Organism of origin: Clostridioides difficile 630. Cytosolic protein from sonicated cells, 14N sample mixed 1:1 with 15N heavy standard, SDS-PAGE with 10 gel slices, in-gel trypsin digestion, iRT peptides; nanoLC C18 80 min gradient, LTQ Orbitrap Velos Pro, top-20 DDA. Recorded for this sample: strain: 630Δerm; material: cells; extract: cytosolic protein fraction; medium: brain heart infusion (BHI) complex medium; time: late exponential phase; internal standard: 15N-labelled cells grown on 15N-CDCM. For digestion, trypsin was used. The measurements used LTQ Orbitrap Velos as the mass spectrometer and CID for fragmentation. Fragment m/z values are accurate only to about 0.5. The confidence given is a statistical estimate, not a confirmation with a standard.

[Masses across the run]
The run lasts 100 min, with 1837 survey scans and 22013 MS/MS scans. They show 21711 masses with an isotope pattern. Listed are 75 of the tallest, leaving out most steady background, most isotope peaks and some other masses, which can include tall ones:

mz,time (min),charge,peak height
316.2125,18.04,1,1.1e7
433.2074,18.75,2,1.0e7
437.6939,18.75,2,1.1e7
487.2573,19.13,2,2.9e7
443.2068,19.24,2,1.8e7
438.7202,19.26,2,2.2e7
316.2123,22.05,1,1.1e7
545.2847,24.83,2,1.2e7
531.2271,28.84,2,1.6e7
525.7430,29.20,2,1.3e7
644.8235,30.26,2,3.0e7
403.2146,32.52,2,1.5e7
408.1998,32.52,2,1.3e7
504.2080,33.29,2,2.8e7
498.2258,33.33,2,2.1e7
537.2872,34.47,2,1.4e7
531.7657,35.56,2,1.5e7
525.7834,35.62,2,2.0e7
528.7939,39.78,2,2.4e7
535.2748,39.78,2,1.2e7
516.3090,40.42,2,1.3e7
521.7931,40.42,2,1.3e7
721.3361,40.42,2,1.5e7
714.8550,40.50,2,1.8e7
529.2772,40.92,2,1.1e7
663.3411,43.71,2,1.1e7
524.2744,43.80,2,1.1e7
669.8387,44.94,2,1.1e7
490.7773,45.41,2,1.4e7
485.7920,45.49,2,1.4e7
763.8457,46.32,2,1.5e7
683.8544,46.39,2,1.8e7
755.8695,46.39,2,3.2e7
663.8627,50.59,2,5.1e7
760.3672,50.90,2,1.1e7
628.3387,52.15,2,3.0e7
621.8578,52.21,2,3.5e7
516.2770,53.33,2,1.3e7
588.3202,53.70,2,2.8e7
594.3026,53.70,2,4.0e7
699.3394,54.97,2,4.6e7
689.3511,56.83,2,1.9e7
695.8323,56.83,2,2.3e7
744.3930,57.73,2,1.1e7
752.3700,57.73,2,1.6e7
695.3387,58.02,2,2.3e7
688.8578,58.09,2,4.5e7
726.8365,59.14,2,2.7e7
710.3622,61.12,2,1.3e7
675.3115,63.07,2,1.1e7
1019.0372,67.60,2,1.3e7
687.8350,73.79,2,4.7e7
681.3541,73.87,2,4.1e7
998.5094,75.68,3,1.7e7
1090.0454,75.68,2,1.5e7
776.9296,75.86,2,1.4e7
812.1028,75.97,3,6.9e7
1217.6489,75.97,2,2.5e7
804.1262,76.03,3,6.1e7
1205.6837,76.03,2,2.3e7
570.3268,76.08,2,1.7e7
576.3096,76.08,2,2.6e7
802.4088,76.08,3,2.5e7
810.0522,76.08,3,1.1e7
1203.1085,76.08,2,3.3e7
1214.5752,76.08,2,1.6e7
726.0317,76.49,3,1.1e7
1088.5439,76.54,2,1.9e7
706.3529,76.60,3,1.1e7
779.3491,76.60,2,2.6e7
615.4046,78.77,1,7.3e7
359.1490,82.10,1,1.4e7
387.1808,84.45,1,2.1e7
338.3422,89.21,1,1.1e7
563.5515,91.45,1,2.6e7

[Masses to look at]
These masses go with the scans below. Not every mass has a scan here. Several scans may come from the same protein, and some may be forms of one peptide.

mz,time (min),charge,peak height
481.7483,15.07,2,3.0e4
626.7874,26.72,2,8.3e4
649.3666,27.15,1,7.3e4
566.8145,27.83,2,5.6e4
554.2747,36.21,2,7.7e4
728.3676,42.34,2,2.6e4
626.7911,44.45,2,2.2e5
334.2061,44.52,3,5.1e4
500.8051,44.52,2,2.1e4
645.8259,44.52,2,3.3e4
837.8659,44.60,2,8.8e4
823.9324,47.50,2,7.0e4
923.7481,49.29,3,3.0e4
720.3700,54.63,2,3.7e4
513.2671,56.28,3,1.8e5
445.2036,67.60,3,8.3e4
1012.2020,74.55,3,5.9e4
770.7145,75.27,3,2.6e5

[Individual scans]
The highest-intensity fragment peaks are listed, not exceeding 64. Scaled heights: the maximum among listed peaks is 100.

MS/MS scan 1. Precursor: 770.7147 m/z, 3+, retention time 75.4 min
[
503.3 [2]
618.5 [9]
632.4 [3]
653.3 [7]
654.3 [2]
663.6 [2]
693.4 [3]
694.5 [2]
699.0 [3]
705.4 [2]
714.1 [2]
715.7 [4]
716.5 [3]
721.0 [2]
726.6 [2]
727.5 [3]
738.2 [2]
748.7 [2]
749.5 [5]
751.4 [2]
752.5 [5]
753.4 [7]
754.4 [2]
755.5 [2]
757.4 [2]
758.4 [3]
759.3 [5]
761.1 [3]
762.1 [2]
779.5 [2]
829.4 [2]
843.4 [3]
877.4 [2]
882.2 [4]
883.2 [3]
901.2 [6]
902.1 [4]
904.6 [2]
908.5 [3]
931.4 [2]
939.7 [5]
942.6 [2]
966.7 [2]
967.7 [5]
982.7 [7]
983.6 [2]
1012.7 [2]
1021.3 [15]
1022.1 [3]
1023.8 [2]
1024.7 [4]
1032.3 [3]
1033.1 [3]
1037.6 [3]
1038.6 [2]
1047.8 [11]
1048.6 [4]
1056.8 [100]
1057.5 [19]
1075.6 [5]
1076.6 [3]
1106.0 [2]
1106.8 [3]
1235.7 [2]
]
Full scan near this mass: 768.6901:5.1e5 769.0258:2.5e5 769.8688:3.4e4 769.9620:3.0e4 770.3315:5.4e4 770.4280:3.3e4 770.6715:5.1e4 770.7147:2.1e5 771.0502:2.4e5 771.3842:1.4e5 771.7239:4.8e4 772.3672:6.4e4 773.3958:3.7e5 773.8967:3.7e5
Candidate: VVAYDYHLNPTEEFEVGTVK
Match confidence: 0.99
Other contenders: n/a
Fragment ions: y18 2+ 1056.8 | b9-H2O 1057.5 | y17 2+ 1021.3 | y18-H2O 2+ 1047.8 | y11 2+ 618.5 | b17 2+ 982.7 | b9 1075.6 | y15 2+ 882.2 | y9 1037.6 | y8 908.5 | y6 632.4 | b9 iso1 1076.6 | y19 2+ 1106.0 | y7 779.5 | b15 2+ 904.6 | y11 1235.7 | y9 iso1 1038.6

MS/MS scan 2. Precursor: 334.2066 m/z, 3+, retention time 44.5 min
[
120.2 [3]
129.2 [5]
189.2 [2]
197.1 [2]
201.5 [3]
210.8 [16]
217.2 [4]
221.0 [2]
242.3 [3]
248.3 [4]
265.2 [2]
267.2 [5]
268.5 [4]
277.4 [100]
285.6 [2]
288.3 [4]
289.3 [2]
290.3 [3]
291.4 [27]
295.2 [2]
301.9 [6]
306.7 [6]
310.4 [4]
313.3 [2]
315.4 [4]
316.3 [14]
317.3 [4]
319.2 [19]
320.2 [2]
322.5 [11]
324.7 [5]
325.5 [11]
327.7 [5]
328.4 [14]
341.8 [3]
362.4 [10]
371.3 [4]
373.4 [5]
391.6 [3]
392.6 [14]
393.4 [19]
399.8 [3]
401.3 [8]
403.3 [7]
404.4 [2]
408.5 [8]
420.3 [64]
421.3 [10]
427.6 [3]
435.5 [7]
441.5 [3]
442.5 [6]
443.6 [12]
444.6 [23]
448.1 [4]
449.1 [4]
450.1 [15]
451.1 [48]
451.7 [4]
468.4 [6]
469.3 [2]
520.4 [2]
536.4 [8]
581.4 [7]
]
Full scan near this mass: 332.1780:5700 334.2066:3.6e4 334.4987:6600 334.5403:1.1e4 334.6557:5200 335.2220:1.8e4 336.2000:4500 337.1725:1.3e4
Candidate: LKEPITATK
Match confidence: 0.99
Other contenders: n/a
Fragment ions: y4 420.3 | b5 2+ 291.4 | y8 2+ 444.6 | y3 319.2 | y4 2+ 210.8 | parent-H2O 3+ 328.4 | y4 iso1 421.3 | b5 581.4 | b4 468.4 | y2 248.3 | b2 242.3 | b4 iso1 469.3

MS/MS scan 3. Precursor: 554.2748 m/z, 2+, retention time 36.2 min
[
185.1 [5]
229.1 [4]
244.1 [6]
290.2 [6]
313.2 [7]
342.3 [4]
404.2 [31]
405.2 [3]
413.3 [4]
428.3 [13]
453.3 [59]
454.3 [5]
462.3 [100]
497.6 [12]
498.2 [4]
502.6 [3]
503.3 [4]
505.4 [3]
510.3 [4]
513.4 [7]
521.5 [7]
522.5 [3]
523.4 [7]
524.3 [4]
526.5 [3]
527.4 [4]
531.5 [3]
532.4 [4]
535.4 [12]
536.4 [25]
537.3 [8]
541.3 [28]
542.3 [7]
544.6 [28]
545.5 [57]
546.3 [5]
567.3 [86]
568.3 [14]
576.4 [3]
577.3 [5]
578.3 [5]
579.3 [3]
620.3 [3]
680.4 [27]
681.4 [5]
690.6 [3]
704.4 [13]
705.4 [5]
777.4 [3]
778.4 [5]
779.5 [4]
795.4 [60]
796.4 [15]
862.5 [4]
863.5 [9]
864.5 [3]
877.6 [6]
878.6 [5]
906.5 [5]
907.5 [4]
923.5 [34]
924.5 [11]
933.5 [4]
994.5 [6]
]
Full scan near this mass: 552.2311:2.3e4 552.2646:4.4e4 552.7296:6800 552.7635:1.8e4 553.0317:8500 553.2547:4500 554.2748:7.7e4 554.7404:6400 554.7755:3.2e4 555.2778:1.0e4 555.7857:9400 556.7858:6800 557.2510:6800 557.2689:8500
Candidate: LAQDLYNDR
Match confidence: 0.99
Other contenders: n/a
Fragment ions: y7 2+ 462.3 | y4 567.3 | y6 795.4 | y7-H2O 2+ 453.3 | parent-H2O 2+ 545.5 | y7 923.5 | y3 404.2 | b5 541.3 | y5 680.4 | y6 iso1 796.4 | y4 iso1 568.3 | b6 704.4 | b4 428.3 | y8 2+ 497.6 | y7 iso1 924.5 | b3 313.2 | a5 513.4 | b5-H2O 523.4 | b5 iso1 542.3 | y8 994.5 | y2 290.2 | y7-NH3 906.5 | y5 iso1 681.4 | y6-NH3 778.4 | b6 iso1 705.4 | b8 933.5 | y3 iso1 405.2 | y6-H2O 777.4

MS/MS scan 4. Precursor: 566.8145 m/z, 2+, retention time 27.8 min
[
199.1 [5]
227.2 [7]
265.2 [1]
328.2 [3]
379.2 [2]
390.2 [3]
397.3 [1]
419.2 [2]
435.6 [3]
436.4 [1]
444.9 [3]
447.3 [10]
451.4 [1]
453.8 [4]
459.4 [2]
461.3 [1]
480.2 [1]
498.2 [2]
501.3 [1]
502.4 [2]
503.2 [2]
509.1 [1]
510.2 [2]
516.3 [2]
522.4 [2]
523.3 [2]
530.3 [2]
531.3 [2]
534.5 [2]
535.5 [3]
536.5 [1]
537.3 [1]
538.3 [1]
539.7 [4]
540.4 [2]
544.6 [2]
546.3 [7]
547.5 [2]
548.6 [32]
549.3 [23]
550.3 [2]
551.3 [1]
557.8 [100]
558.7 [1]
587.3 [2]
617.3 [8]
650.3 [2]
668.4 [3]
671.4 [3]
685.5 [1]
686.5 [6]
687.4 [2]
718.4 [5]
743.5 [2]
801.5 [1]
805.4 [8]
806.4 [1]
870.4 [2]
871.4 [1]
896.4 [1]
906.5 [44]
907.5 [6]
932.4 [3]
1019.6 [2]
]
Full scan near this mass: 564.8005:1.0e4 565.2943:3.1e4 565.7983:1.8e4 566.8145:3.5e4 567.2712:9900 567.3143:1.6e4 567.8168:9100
Candidate: ILTSTAVGNEK
Match confidence: 0.99
Other contenders: n/a
Fragment ions: parent-H2O 2+ 557.8 | y9 906.5 | y4 447.3 | y8 805.4 | y6 617.3 | y5 546.3 | b2 227.2 | y9 iso1 907.5 | b7 686.5 | a2 199.1 | y7 718.4 | y9 2+ 453.8 | b7-H2O 668.4 | y3 390.2 | b3 328.2 | b5 516.3 | b6 587.3 | b7 iso1 687.4 | y5 iso1 547.5 | y8 iso1 806.4

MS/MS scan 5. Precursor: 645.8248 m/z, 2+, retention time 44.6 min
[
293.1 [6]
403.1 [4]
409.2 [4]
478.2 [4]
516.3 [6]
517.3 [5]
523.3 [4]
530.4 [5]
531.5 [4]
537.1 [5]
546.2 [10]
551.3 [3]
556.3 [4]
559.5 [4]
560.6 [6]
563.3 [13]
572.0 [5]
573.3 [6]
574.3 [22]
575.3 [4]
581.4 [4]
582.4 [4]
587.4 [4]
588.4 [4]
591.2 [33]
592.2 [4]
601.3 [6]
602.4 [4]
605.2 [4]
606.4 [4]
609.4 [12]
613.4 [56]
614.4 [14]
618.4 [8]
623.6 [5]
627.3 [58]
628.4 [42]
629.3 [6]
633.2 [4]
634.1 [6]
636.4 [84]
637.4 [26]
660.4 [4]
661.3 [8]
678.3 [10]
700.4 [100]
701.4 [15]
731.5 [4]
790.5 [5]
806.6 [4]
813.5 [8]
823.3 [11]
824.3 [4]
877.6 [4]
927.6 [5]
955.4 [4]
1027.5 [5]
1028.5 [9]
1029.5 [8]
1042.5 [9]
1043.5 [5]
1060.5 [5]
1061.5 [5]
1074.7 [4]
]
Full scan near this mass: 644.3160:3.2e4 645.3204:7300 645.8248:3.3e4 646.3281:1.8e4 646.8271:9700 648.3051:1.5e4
Candidate: FTDNISPLNNR
Match confidence: 0.99
Other contenders: n/a
Fragment ions: y6 700.4 | parent-H2O 2+ 636.4 | y5 613.4 | b5 591.2 | b5-NH3 574.3 | y6 iso1 701.4 | y5 iso1 614.4 | a5 or y10-H2O 2+ 563.3 | b6 678.3 | y9 1042.5 | b6-NH3 661.3 | y7 813.5 | b5-H2O 573.3 | y4 516.3 | y9 iso1 1043.5 | b5 iso1 592.2 | b6-H2O 660.4 | y3 403.1 | b5-NH3 iso1 575.3 | b4 478.2

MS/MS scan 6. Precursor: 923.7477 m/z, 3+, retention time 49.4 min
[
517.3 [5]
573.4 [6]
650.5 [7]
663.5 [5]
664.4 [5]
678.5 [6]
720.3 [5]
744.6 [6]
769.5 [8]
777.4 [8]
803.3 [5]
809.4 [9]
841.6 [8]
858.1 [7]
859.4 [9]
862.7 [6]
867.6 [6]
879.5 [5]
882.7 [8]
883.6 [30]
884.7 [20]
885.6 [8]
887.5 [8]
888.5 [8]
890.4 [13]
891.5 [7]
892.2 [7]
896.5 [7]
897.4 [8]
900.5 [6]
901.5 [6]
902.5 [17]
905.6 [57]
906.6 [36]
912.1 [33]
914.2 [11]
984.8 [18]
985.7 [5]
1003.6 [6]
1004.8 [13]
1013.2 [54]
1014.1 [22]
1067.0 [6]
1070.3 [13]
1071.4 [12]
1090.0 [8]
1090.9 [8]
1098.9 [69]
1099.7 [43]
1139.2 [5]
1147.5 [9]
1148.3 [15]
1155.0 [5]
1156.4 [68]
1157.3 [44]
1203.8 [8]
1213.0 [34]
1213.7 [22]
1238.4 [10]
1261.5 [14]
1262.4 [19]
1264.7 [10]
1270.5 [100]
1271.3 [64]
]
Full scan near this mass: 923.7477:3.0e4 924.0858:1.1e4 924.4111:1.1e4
Candidate: TQDLDGN[+0.9840]GTVDDNEFNLTKNDM[+15.9949]APK
Match confidence: 0.45
Other contenders: TQDLDGNGTVDDNEFN[+0.9840]LTKNDM[+15.9949]APK (prob. 0.15); TQDLDGNGTVDDN[+0.9840]EFNLTKNDM[+15.9949]APK (prob. 0.10); TQDLDGNGTVDDNEFNLTKN[+0.9840]DM[+15.9949]APK (prob. 0.10)
Fragment ions (best match): y23 2+ 1270.5 | y20 2+ 1098.9 | y21 2+ 1156.4 | y18 2+ 1013.2 | y22 2+ 1213.0 | y17 2+ 984.8 | y8-H2O 902.5 | y19 2+ 1070.3 | y24 3+ 890.4 | y10 1147.5 | y13 2+ 769.5 | b5 573.4 | y9 2+ 517.3

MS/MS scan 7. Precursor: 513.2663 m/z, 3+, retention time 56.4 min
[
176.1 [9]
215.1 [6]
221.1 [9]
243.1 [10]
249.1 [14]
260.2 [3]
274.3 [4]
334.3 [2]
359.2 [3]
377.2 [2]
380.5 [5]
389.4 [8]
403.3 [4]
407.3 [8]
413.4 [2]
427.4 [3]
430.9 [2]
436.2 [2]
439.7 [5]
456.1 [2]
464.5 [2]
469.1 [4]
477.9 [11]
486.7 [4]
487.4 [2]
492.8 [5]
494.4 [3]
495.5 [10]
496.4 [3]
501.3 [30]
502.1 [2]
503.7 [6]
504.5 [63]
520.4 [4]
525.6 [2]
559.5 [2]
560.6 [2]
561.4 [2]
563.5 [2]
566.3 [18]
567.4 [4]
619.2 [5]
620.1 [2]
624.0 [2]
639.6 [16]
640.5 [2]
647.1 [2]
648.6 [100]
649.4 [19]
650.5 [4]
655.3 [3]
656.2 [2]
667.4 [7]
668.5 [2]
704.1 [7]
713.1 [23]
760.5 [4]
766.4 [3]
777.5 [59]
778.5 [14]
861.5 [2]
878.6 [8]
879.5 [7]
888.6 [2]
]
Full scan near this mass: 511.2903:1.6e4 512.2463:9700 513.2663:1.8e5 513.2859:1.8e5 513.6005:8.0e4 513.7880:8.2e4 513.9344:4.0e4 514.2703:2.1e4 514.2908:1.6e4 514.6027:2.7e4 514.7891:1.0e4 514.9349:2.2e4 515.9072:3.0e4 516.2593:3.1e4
Candidate: IEGLKDNTTYEVR
Match confidence: 0.99
Other contenders: n/a
Fragment ions: y11 2+ 648.6 | y12 2+ 713.1 | y4 566.3 | y11-H2O 2+ 639.6 | b9-H2O 2+ 477.9 | b2 243.1 | y5 667.4 | a2 215.1 | y4 iso1 567.4 | b9 2+ 486.7 | y3 403.3 | y2 274.3 | y9 2+ 563.5 | y5 iso1 668.5 | b4 413.4

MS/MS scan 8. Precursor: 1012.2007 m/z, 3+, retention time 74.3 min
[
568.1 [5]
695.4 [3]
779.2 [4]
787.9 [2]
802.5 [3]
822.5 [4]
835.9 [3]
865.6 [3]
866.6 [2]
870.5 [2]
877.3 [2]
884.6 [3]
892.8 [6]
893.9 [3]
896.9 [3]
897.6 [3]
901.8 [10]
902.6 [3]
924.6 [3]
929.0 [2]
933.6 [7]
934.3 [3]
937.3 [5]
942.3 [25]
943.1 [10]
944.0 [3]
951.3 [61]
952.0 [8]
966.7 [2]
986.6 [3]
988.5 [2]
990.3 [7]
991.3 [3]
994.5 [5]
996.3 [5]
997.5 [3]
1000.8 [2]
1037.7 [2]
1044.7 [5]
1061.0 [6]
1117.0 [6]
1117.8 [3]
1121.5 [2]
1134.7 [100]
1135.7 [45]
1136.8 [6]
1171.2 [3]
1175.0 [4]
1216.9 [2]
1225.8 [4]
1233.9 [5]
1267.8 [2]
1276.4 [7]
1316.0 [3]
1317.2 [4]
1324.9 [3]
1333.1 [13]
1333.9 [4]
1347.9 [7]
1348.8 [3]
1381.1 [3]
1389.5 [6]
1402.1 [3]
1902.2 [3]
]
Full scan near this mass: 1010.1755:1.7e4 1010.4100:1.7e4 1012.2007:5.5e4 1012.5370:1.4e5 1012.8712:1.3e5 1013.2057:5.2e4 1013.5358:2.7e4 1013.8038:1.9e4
Candidate: TGVLNTTDIESDKVTLNVPATAVYQGISK
Match confidence: 0.99
Other contenders: n/a
Fragment ions: y11 1134.7 | b18 2+ 951.3 | y11 iso1 1135.7 | b18-H2O 2+ 942.3 | y25 2+ 1333.1 | b17 2+ 901.8 | y13 1347.9 | y26 2+ 1389.5 | b10 1044.7 | y12 1233.9 | y19 2+ 996.3 | y22 2+ 1175.0 | y13 iso1 1348.8 | y6 695.4 | y8 865.6 | b9-H2O 897.6 | b8 802.5 | y10 1037.7 | y9 966.7 | b15 2+ 787.9

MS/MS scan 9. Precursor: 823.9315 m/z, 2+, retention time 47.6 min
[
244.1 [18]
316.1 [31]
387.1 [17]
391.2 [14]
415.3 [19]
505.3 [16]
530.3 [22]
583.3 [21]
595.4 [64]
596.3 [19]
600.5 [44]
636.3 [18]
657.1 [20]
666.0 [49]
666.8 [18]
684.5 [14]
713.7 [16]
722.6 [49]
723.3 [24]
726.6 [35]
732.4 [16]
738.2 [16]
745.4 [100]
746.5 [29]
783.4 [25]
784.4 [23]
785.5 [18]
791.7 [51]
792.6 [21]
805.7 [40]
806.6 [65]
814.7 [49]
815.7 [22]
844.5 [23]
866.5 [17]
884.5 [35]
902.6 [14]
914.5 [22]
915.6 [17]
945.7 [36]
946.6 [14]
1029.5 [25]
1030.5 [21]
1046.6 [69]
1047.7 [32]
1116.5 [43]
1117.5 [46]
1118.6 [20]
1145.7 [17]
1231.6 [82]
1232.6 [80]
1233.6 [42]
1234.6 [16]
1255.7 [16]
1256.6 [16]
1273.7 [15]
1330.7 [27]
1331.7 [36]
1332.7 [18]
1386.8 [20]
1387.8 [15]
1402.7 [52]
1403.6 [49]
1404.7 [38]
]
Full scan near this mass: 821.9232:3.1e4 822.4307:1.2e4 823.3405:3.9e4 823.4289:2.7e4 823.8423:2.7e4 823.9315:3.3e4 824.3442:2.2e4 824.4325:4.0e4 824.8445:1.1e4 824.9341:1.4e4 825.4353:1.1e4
Candidate: ATLTDVTTVNQEINK
Match confidence: 0.99
Other contenders: n/a
Fragment ions: y6 745.4 | y9 1046.6 | parent-H2O 2+ 814.7 | y8 945.7 | b9-H2O 884.5 | y9 iso1 1047.7 | y6 iso1 746.5 | y9-NH3 1029.5 | y7 844.5 | b6-H2O 583.3 | b13 1386.8 | y2-NH3 244.1 | y10 1145.7 | b4 387.1 | b12-NH3 1256.6 | y13 2+ 738.2 | b12-H2O 1255.7 | b13 iso1 1387.8 | b12 1273.7 | b7-H2O 684.5 | b9 902.6 | y8 iso1 946.6

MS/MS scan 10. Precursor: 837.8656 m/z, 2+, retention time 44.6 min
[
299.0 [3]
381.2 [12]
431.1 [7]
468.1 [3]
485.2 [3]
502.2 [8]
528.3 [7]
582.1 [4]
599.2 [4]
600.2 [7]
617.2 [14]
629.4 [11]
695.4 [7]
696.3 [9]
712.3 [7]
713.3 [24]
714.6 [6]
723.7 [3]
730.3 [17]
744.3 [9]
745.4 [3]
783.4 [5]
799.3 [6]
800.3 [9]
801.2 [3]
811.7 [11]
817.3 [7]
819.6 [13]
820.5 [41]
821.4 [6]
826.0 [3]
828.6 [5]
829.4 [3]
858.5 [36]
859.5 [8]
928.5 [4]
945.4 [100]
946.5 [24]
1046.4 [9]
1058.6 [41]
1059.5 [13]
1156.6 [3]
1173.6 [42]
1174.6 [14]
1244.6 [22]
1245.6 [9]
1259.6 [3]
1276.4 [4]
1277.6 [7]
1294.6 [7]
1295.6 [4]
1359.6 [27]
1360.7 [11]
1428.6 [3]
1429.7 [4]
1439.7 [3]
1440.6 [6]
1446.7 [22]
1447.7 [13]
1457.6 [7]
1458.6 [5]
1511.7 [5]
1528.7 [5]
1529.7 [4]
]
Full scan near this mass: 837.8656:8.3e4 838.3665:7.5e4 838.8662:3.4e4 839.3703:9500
Candidate: NNSDADLSNDTFYAK
Match confidence: 0.99
Other contenders: n/a
Fragment ions: y8 945.4 | y10 1173.6 | y9 1058.6 | y7 858.5 | y12 1359.6 | b7-NH3 713.3 | y8 iso1 946.5 | y13 1446.7 | y11 1244.6 | b7 730.3 | b6 617.2 | y10 iso1 1174.6 | y9 iso1 1059.5 | y13 iso1 1447.7 | y3 381.2 | y5 629.4 | y12 iso1 1360.7 | y11 iso1 1245.6 | b8-NH3 800.3 | y6 744.3 | b10 1046.4 | b5 502.2 | y7 iso1 859.5 | b12-NH3 1277.6 | y4 528.3 | b8 817.3 | b6-NH3 600.2 | b13 1457.6 | b4 431.1 | b12 1294.6 | b7-H2O 712.3 | b13-NH3 1440.6 | b8-H2O 799.3 | b14 1528.7 | b13 iso1 1458.6 | b14-NH3 1511.7 | b6-H2O 599.2 | y8-NH3 928.5 | b14 iso1 1529.7 | b12 iso1 1295.6 | y13-H2O 1428.6 | b3-NH3 299.0 | y6 iso1 745.4 | b8-NH3 iso1 801.2 | b5-NH3 485.2 | b13-H2O 1439.7

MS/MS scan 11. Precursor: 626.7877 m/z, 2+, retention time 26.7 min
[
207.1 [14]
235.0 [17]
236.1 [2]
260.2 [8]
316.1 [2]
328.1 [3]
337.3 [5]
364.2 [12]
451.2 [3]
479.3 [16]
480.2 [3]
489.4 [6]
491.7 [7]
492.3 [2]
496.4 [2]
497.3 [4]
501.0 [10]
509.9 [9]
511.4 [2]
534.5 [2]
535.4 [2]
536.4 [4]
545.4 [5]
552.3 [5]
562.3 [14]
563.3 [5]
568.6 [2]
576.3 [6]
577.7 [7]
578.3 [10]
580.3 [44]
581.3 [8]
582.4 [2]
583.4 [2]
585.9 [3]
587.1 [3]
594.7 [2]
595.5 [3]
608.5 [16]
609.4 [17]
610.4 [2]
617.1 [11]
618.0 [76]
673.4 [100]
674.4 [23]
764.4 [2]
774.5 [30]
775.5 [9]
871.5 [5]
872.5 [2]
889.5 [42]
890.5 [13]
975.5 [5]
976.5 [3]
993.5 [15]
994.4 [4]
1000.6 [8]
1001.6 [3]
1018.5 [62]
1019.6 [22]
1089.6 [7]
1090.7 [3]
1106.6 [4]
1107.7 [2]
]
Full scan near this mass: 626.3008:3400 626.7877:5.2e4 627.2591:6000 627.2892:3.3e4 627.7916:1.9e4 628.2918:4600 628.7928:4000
Candidate: YAEDTPSGGDIK
Match confidence: 0.99
Other contenders: n/a
Fragment ions: y7 673.4 | parent-H2O 2+ 618.0 | y10 1018.5 | b5 580.3 | y9 889.5 | y8 774.5 | y7 iso1 674.4 | y10 iso1 1019.6 | b2 235.0 | b4 479.3 | b10 993.5 | b5-H2O 562.3 | a2 207.1 | y9 iso1 890.5 | b3 364.2 | y10-H2O 2+ 501.0 | y8 iso1 775.5 | y10 2+ 509.9 | y2 260.2 | b5 iso1 581.3 | y10-H2O 1000.6 | y11 1089.6 | y5 489.4 | y6 576.3 | a5 552.3 | y7 2+ 337.3 | b5-H2O iso1 563.3 | y11 2+ 545.4 | b10-H2O 975.5 | y9-H2O 871.5 | b10 iso1 994.4 | b11 1106.6 | b4 iso1 480.2 | a4 451.2 | y11 iso1 1090.7 | b10-H2O iso1 976.5 | b7 764.4 | b11 iso1 1107.7

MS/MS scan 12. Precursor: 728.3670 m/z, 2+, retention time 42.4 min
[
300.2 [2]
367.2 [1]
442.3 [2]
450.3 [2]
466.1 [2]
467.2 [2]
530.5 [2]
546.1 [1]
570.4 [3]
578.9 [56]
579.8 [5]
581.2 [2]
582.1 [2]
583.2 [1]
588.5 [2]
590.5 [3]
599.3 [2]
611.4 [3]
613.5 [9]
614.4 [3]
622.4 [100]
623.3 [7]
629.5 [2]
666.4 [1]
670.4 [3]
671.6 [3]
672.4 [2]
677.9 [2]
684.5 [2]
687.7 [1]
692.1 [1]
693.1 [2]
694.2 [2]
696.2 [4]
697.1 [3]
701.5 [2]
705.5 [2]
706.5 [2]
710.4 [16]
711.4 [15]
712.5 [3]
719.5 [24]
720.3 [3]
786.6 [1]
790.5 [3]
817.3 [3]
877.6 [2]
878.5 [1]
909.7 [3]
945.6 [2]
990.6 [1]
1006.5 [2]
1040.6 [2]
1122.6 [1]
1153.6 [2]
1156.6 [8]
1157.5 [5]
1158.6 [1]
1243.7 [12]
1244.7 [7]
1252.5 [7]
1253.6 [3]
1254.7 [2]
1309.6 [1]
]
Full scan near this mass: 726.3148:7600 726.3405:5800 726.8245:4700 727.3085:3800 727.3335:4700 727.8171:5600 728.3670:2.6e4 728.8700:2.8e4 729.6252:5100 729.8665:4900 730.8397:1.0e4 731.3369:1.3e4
Candidate: IVSPNQM[+15.9949]GYFVGK
Match confidence: 0.99
Other contenders: n/a
Fragment ions: y11 2+ 622.4 | y10 2+ 578.9 | parent-H2O 2+ 719.5 | y11 1243.7 | y5 or y11-H2O 2+ 613.5 | y10 1156.6 | y11 iso1 1244.7 | b11 1252.5 | y10 iso1 1157.5 | y6 670.4 | b11 iso1 1253.6 | a6 611.4 | y7 817.3 | b9 1006.5 | y4 450.3 | b10 1153.6

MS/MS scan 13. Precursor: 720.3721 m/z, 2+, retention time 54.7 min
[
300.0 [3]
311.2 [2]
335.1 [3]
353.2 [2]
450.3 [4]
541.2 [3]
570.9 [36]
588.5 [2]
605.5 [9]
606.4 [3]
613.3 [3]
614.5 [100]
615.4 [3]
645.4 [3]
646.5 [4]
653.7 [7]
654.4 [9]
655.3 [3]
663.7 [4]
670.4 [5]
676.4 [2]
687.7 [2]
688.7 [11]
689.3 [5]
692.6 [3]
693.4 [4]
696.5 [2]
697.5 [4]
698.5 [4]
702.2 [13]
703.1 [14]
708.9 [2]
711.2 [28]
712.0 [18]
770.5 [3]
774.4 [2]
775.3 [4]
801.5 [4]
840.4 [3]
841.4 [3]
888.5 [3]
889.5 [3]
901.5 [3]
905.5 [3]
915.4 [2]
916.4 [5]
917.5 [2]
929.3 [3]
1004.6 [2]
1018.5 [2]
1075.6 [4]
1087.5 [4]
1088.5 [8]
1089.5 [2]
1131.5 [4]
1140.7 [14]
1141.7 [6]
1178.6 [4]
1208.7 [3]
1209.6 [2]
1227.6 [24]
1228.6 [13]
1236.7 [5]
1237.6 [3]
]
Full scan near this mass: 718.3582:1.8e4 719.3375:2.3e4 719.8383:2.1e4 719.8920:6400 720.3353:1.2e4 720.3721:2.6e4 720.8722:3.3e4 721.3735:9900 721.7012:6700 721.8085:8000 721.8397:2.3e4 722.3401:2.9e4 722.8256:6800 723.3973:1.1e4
Against scan 12, the neutral mass is about 15.99 Da lighter. Shared peaks include that scan's y4 and y6. Shifted by that mass, divided by the ion's charge: that scan's b11 to 1236.7, y7 to 801.5, y10 to 1140.7, y10 2+ to 570.9, y11 to 1227.6.
Candidate: IVSPNQMGYFVGK
Match confidence: 0.99
Other contenders: n/a
Fragment ions: y11 2+ 614.5 | y10 2+ 570.9 | parent-H2O 2+ 711.2 | y11 1227.6 | y10 1140.7 | y11 iso1 1228.6 | y11-H2O 2+ 605.5 | y10 iso1 1141.7 | y6 670.4 | b11 1236.7 | y4 450.3 | y7 801.5 | b7 770.5 | y5 613.3 | b11 iso1 1237.6

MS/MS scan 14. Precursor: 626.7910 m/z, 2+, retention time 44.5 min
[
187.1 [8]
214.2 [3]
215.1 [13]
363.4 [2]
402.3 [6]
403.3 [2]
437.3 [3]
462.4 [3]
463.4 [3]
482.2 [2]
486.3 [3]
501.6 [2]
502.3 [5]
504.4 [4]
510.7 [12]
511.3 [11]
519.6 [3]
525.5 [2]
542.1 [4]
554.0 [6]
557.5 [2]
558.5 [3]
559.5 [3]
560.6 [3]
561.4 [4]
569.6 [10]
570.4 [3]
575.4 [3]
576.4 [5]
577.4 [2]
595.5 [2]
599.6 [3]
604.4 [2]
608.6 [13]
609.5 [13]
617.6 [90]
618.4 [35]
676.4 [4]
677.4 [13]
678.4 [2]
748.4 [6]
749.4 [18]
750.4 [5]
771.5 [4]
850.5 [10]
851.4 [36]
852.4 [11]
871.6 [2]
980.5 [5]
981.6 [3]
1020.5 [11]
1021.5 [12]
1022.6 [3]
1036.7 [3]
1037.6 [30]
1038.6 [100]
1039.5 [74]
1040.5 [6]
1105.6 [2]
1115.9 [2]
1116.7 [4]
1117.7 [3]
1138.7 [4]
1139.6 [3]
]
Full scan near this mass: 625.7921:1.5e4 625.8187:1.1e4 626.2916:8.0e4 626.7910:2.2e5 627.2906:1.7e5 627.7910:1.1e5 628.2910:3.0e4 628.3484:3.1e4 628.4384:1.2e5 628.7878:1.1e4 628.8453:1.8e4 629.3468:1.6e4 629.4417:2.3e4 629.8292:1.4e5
Candidate: unassigned

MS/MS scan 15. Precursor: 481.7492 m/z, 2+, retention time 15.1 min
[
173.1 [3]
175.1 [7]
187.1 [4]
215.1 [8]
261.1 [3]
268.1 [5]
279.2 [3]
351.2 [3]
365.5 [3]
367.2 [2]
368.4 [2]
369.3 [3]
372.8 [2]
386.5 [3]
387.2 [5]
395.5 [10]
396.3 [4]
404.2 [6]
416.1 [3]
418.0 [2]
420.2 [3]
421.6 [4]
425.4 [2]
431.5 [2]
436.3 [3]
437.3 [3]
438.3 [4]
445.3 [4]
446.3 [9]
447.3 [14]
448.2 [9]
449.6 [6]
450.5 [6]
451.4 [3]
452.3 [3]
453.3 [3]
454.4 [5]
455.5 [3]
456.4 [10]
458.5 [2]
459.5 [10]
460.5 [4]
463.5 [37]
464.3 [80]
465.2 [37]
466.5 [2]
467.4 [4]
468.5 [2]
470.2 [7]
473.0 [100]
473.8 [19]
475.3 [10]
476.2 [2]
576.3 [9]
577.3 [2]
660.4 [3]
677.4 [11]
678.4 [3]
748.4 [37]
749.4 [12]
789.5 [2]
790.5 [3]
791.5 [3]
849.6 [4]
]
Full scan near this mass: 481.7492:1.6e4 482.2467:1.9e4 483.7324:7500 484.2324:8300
Candidate: ITATTANDR
Match confidence: 0.99
Other contenders: n/a
Fragment ions: parent-H2O 2+ 473.0 | y7 748.4 | y7 iso1 749.4 | y6 677.4 | y4 475.3 | y5 576.3 | b2 215.1 | y1 175.1 | b5-H2O 470.2 | y3 404.2 | b3-H2O 268.1 | a2 187.1 | y6 iso1 678.4 | b4-H2O 369.3 | y4 iso1 476.2 | y5 iso1 577.3

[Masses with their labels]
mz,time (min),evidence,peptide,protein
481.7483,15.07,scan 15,ITATTANDR,Calcium-binding adhesion protein (Q183N3)
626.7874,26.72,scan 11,YAEDTPSGGDIK,Calcium-binding adhesion protein (Q183N3)
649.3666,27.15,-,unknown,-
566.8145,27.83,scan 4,ILTSTAVGNEK,Calcium-binding adhesion protein (Q183N3)
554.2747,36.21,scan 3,LAQDLYNDR,Calcium-binding adhesion protein (Q183N3)
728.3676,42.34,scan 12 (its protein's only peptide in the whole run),IVSPNQM[+15.9949]GYFVGK,rnr (rests on one peptide)
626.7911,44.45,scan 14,unknown,-
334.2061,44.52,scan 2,LKEPITATK,Calcium-binding adhesion protein (Q183N3)
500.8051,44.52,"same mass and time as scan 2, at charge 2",LKEPITATK,Calcium-binding adhesion protein (Q183N3)
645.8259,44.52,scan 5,FTDNISPLNNR,Calcium-binding adhesion protein (Q183N3)
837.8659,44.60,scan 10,NNSDADLSNDTFYAK,Calcium-binding adhesion protein (Q183N3)
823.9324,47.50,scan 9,ATLTDVTTVNQEINK,Calcium-binding adhesion protein (Q183N3)
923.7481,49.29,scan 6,TQDLDGN[+0.9840]GTVDDNEFNLTKNDM[+15.9949]APK (uncertain),Calcium-binding adhesion protein (Q183N3)
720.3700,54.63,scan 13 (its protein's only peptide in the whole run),IVSPNQMGYFVGK,rnr (rests on one peptide)
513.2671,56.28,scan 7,IEGLKDNTTYEVR,Calcium-binding adhesion protein (Q183N3)
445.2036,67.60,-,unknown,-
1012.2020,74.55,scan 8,TGVLNTTDIESDKVTLNVPATAVYQGISK,Calcium-binding adhesion protein (Q183N3)
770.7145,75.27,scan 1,VVAYDYHLNPTEEFEVGTVK,Calcium-binding adhesion protein (Q183N3)

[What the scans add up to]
- Scans 1, 2, 3, 4, 5, 6, 7, 8, 9, 10, 11 and 15: 12 peptides of Calcium-binding adhesion protein (CD630_27970, Q183N3). These scans cover residues 477-485, 516-526, 688-700, 864-872, 953-976, 1073-1084, 1152-1180, 1215-1239, 1382-1396, 1558-1568 and 1574-1593 of its 1987 residues.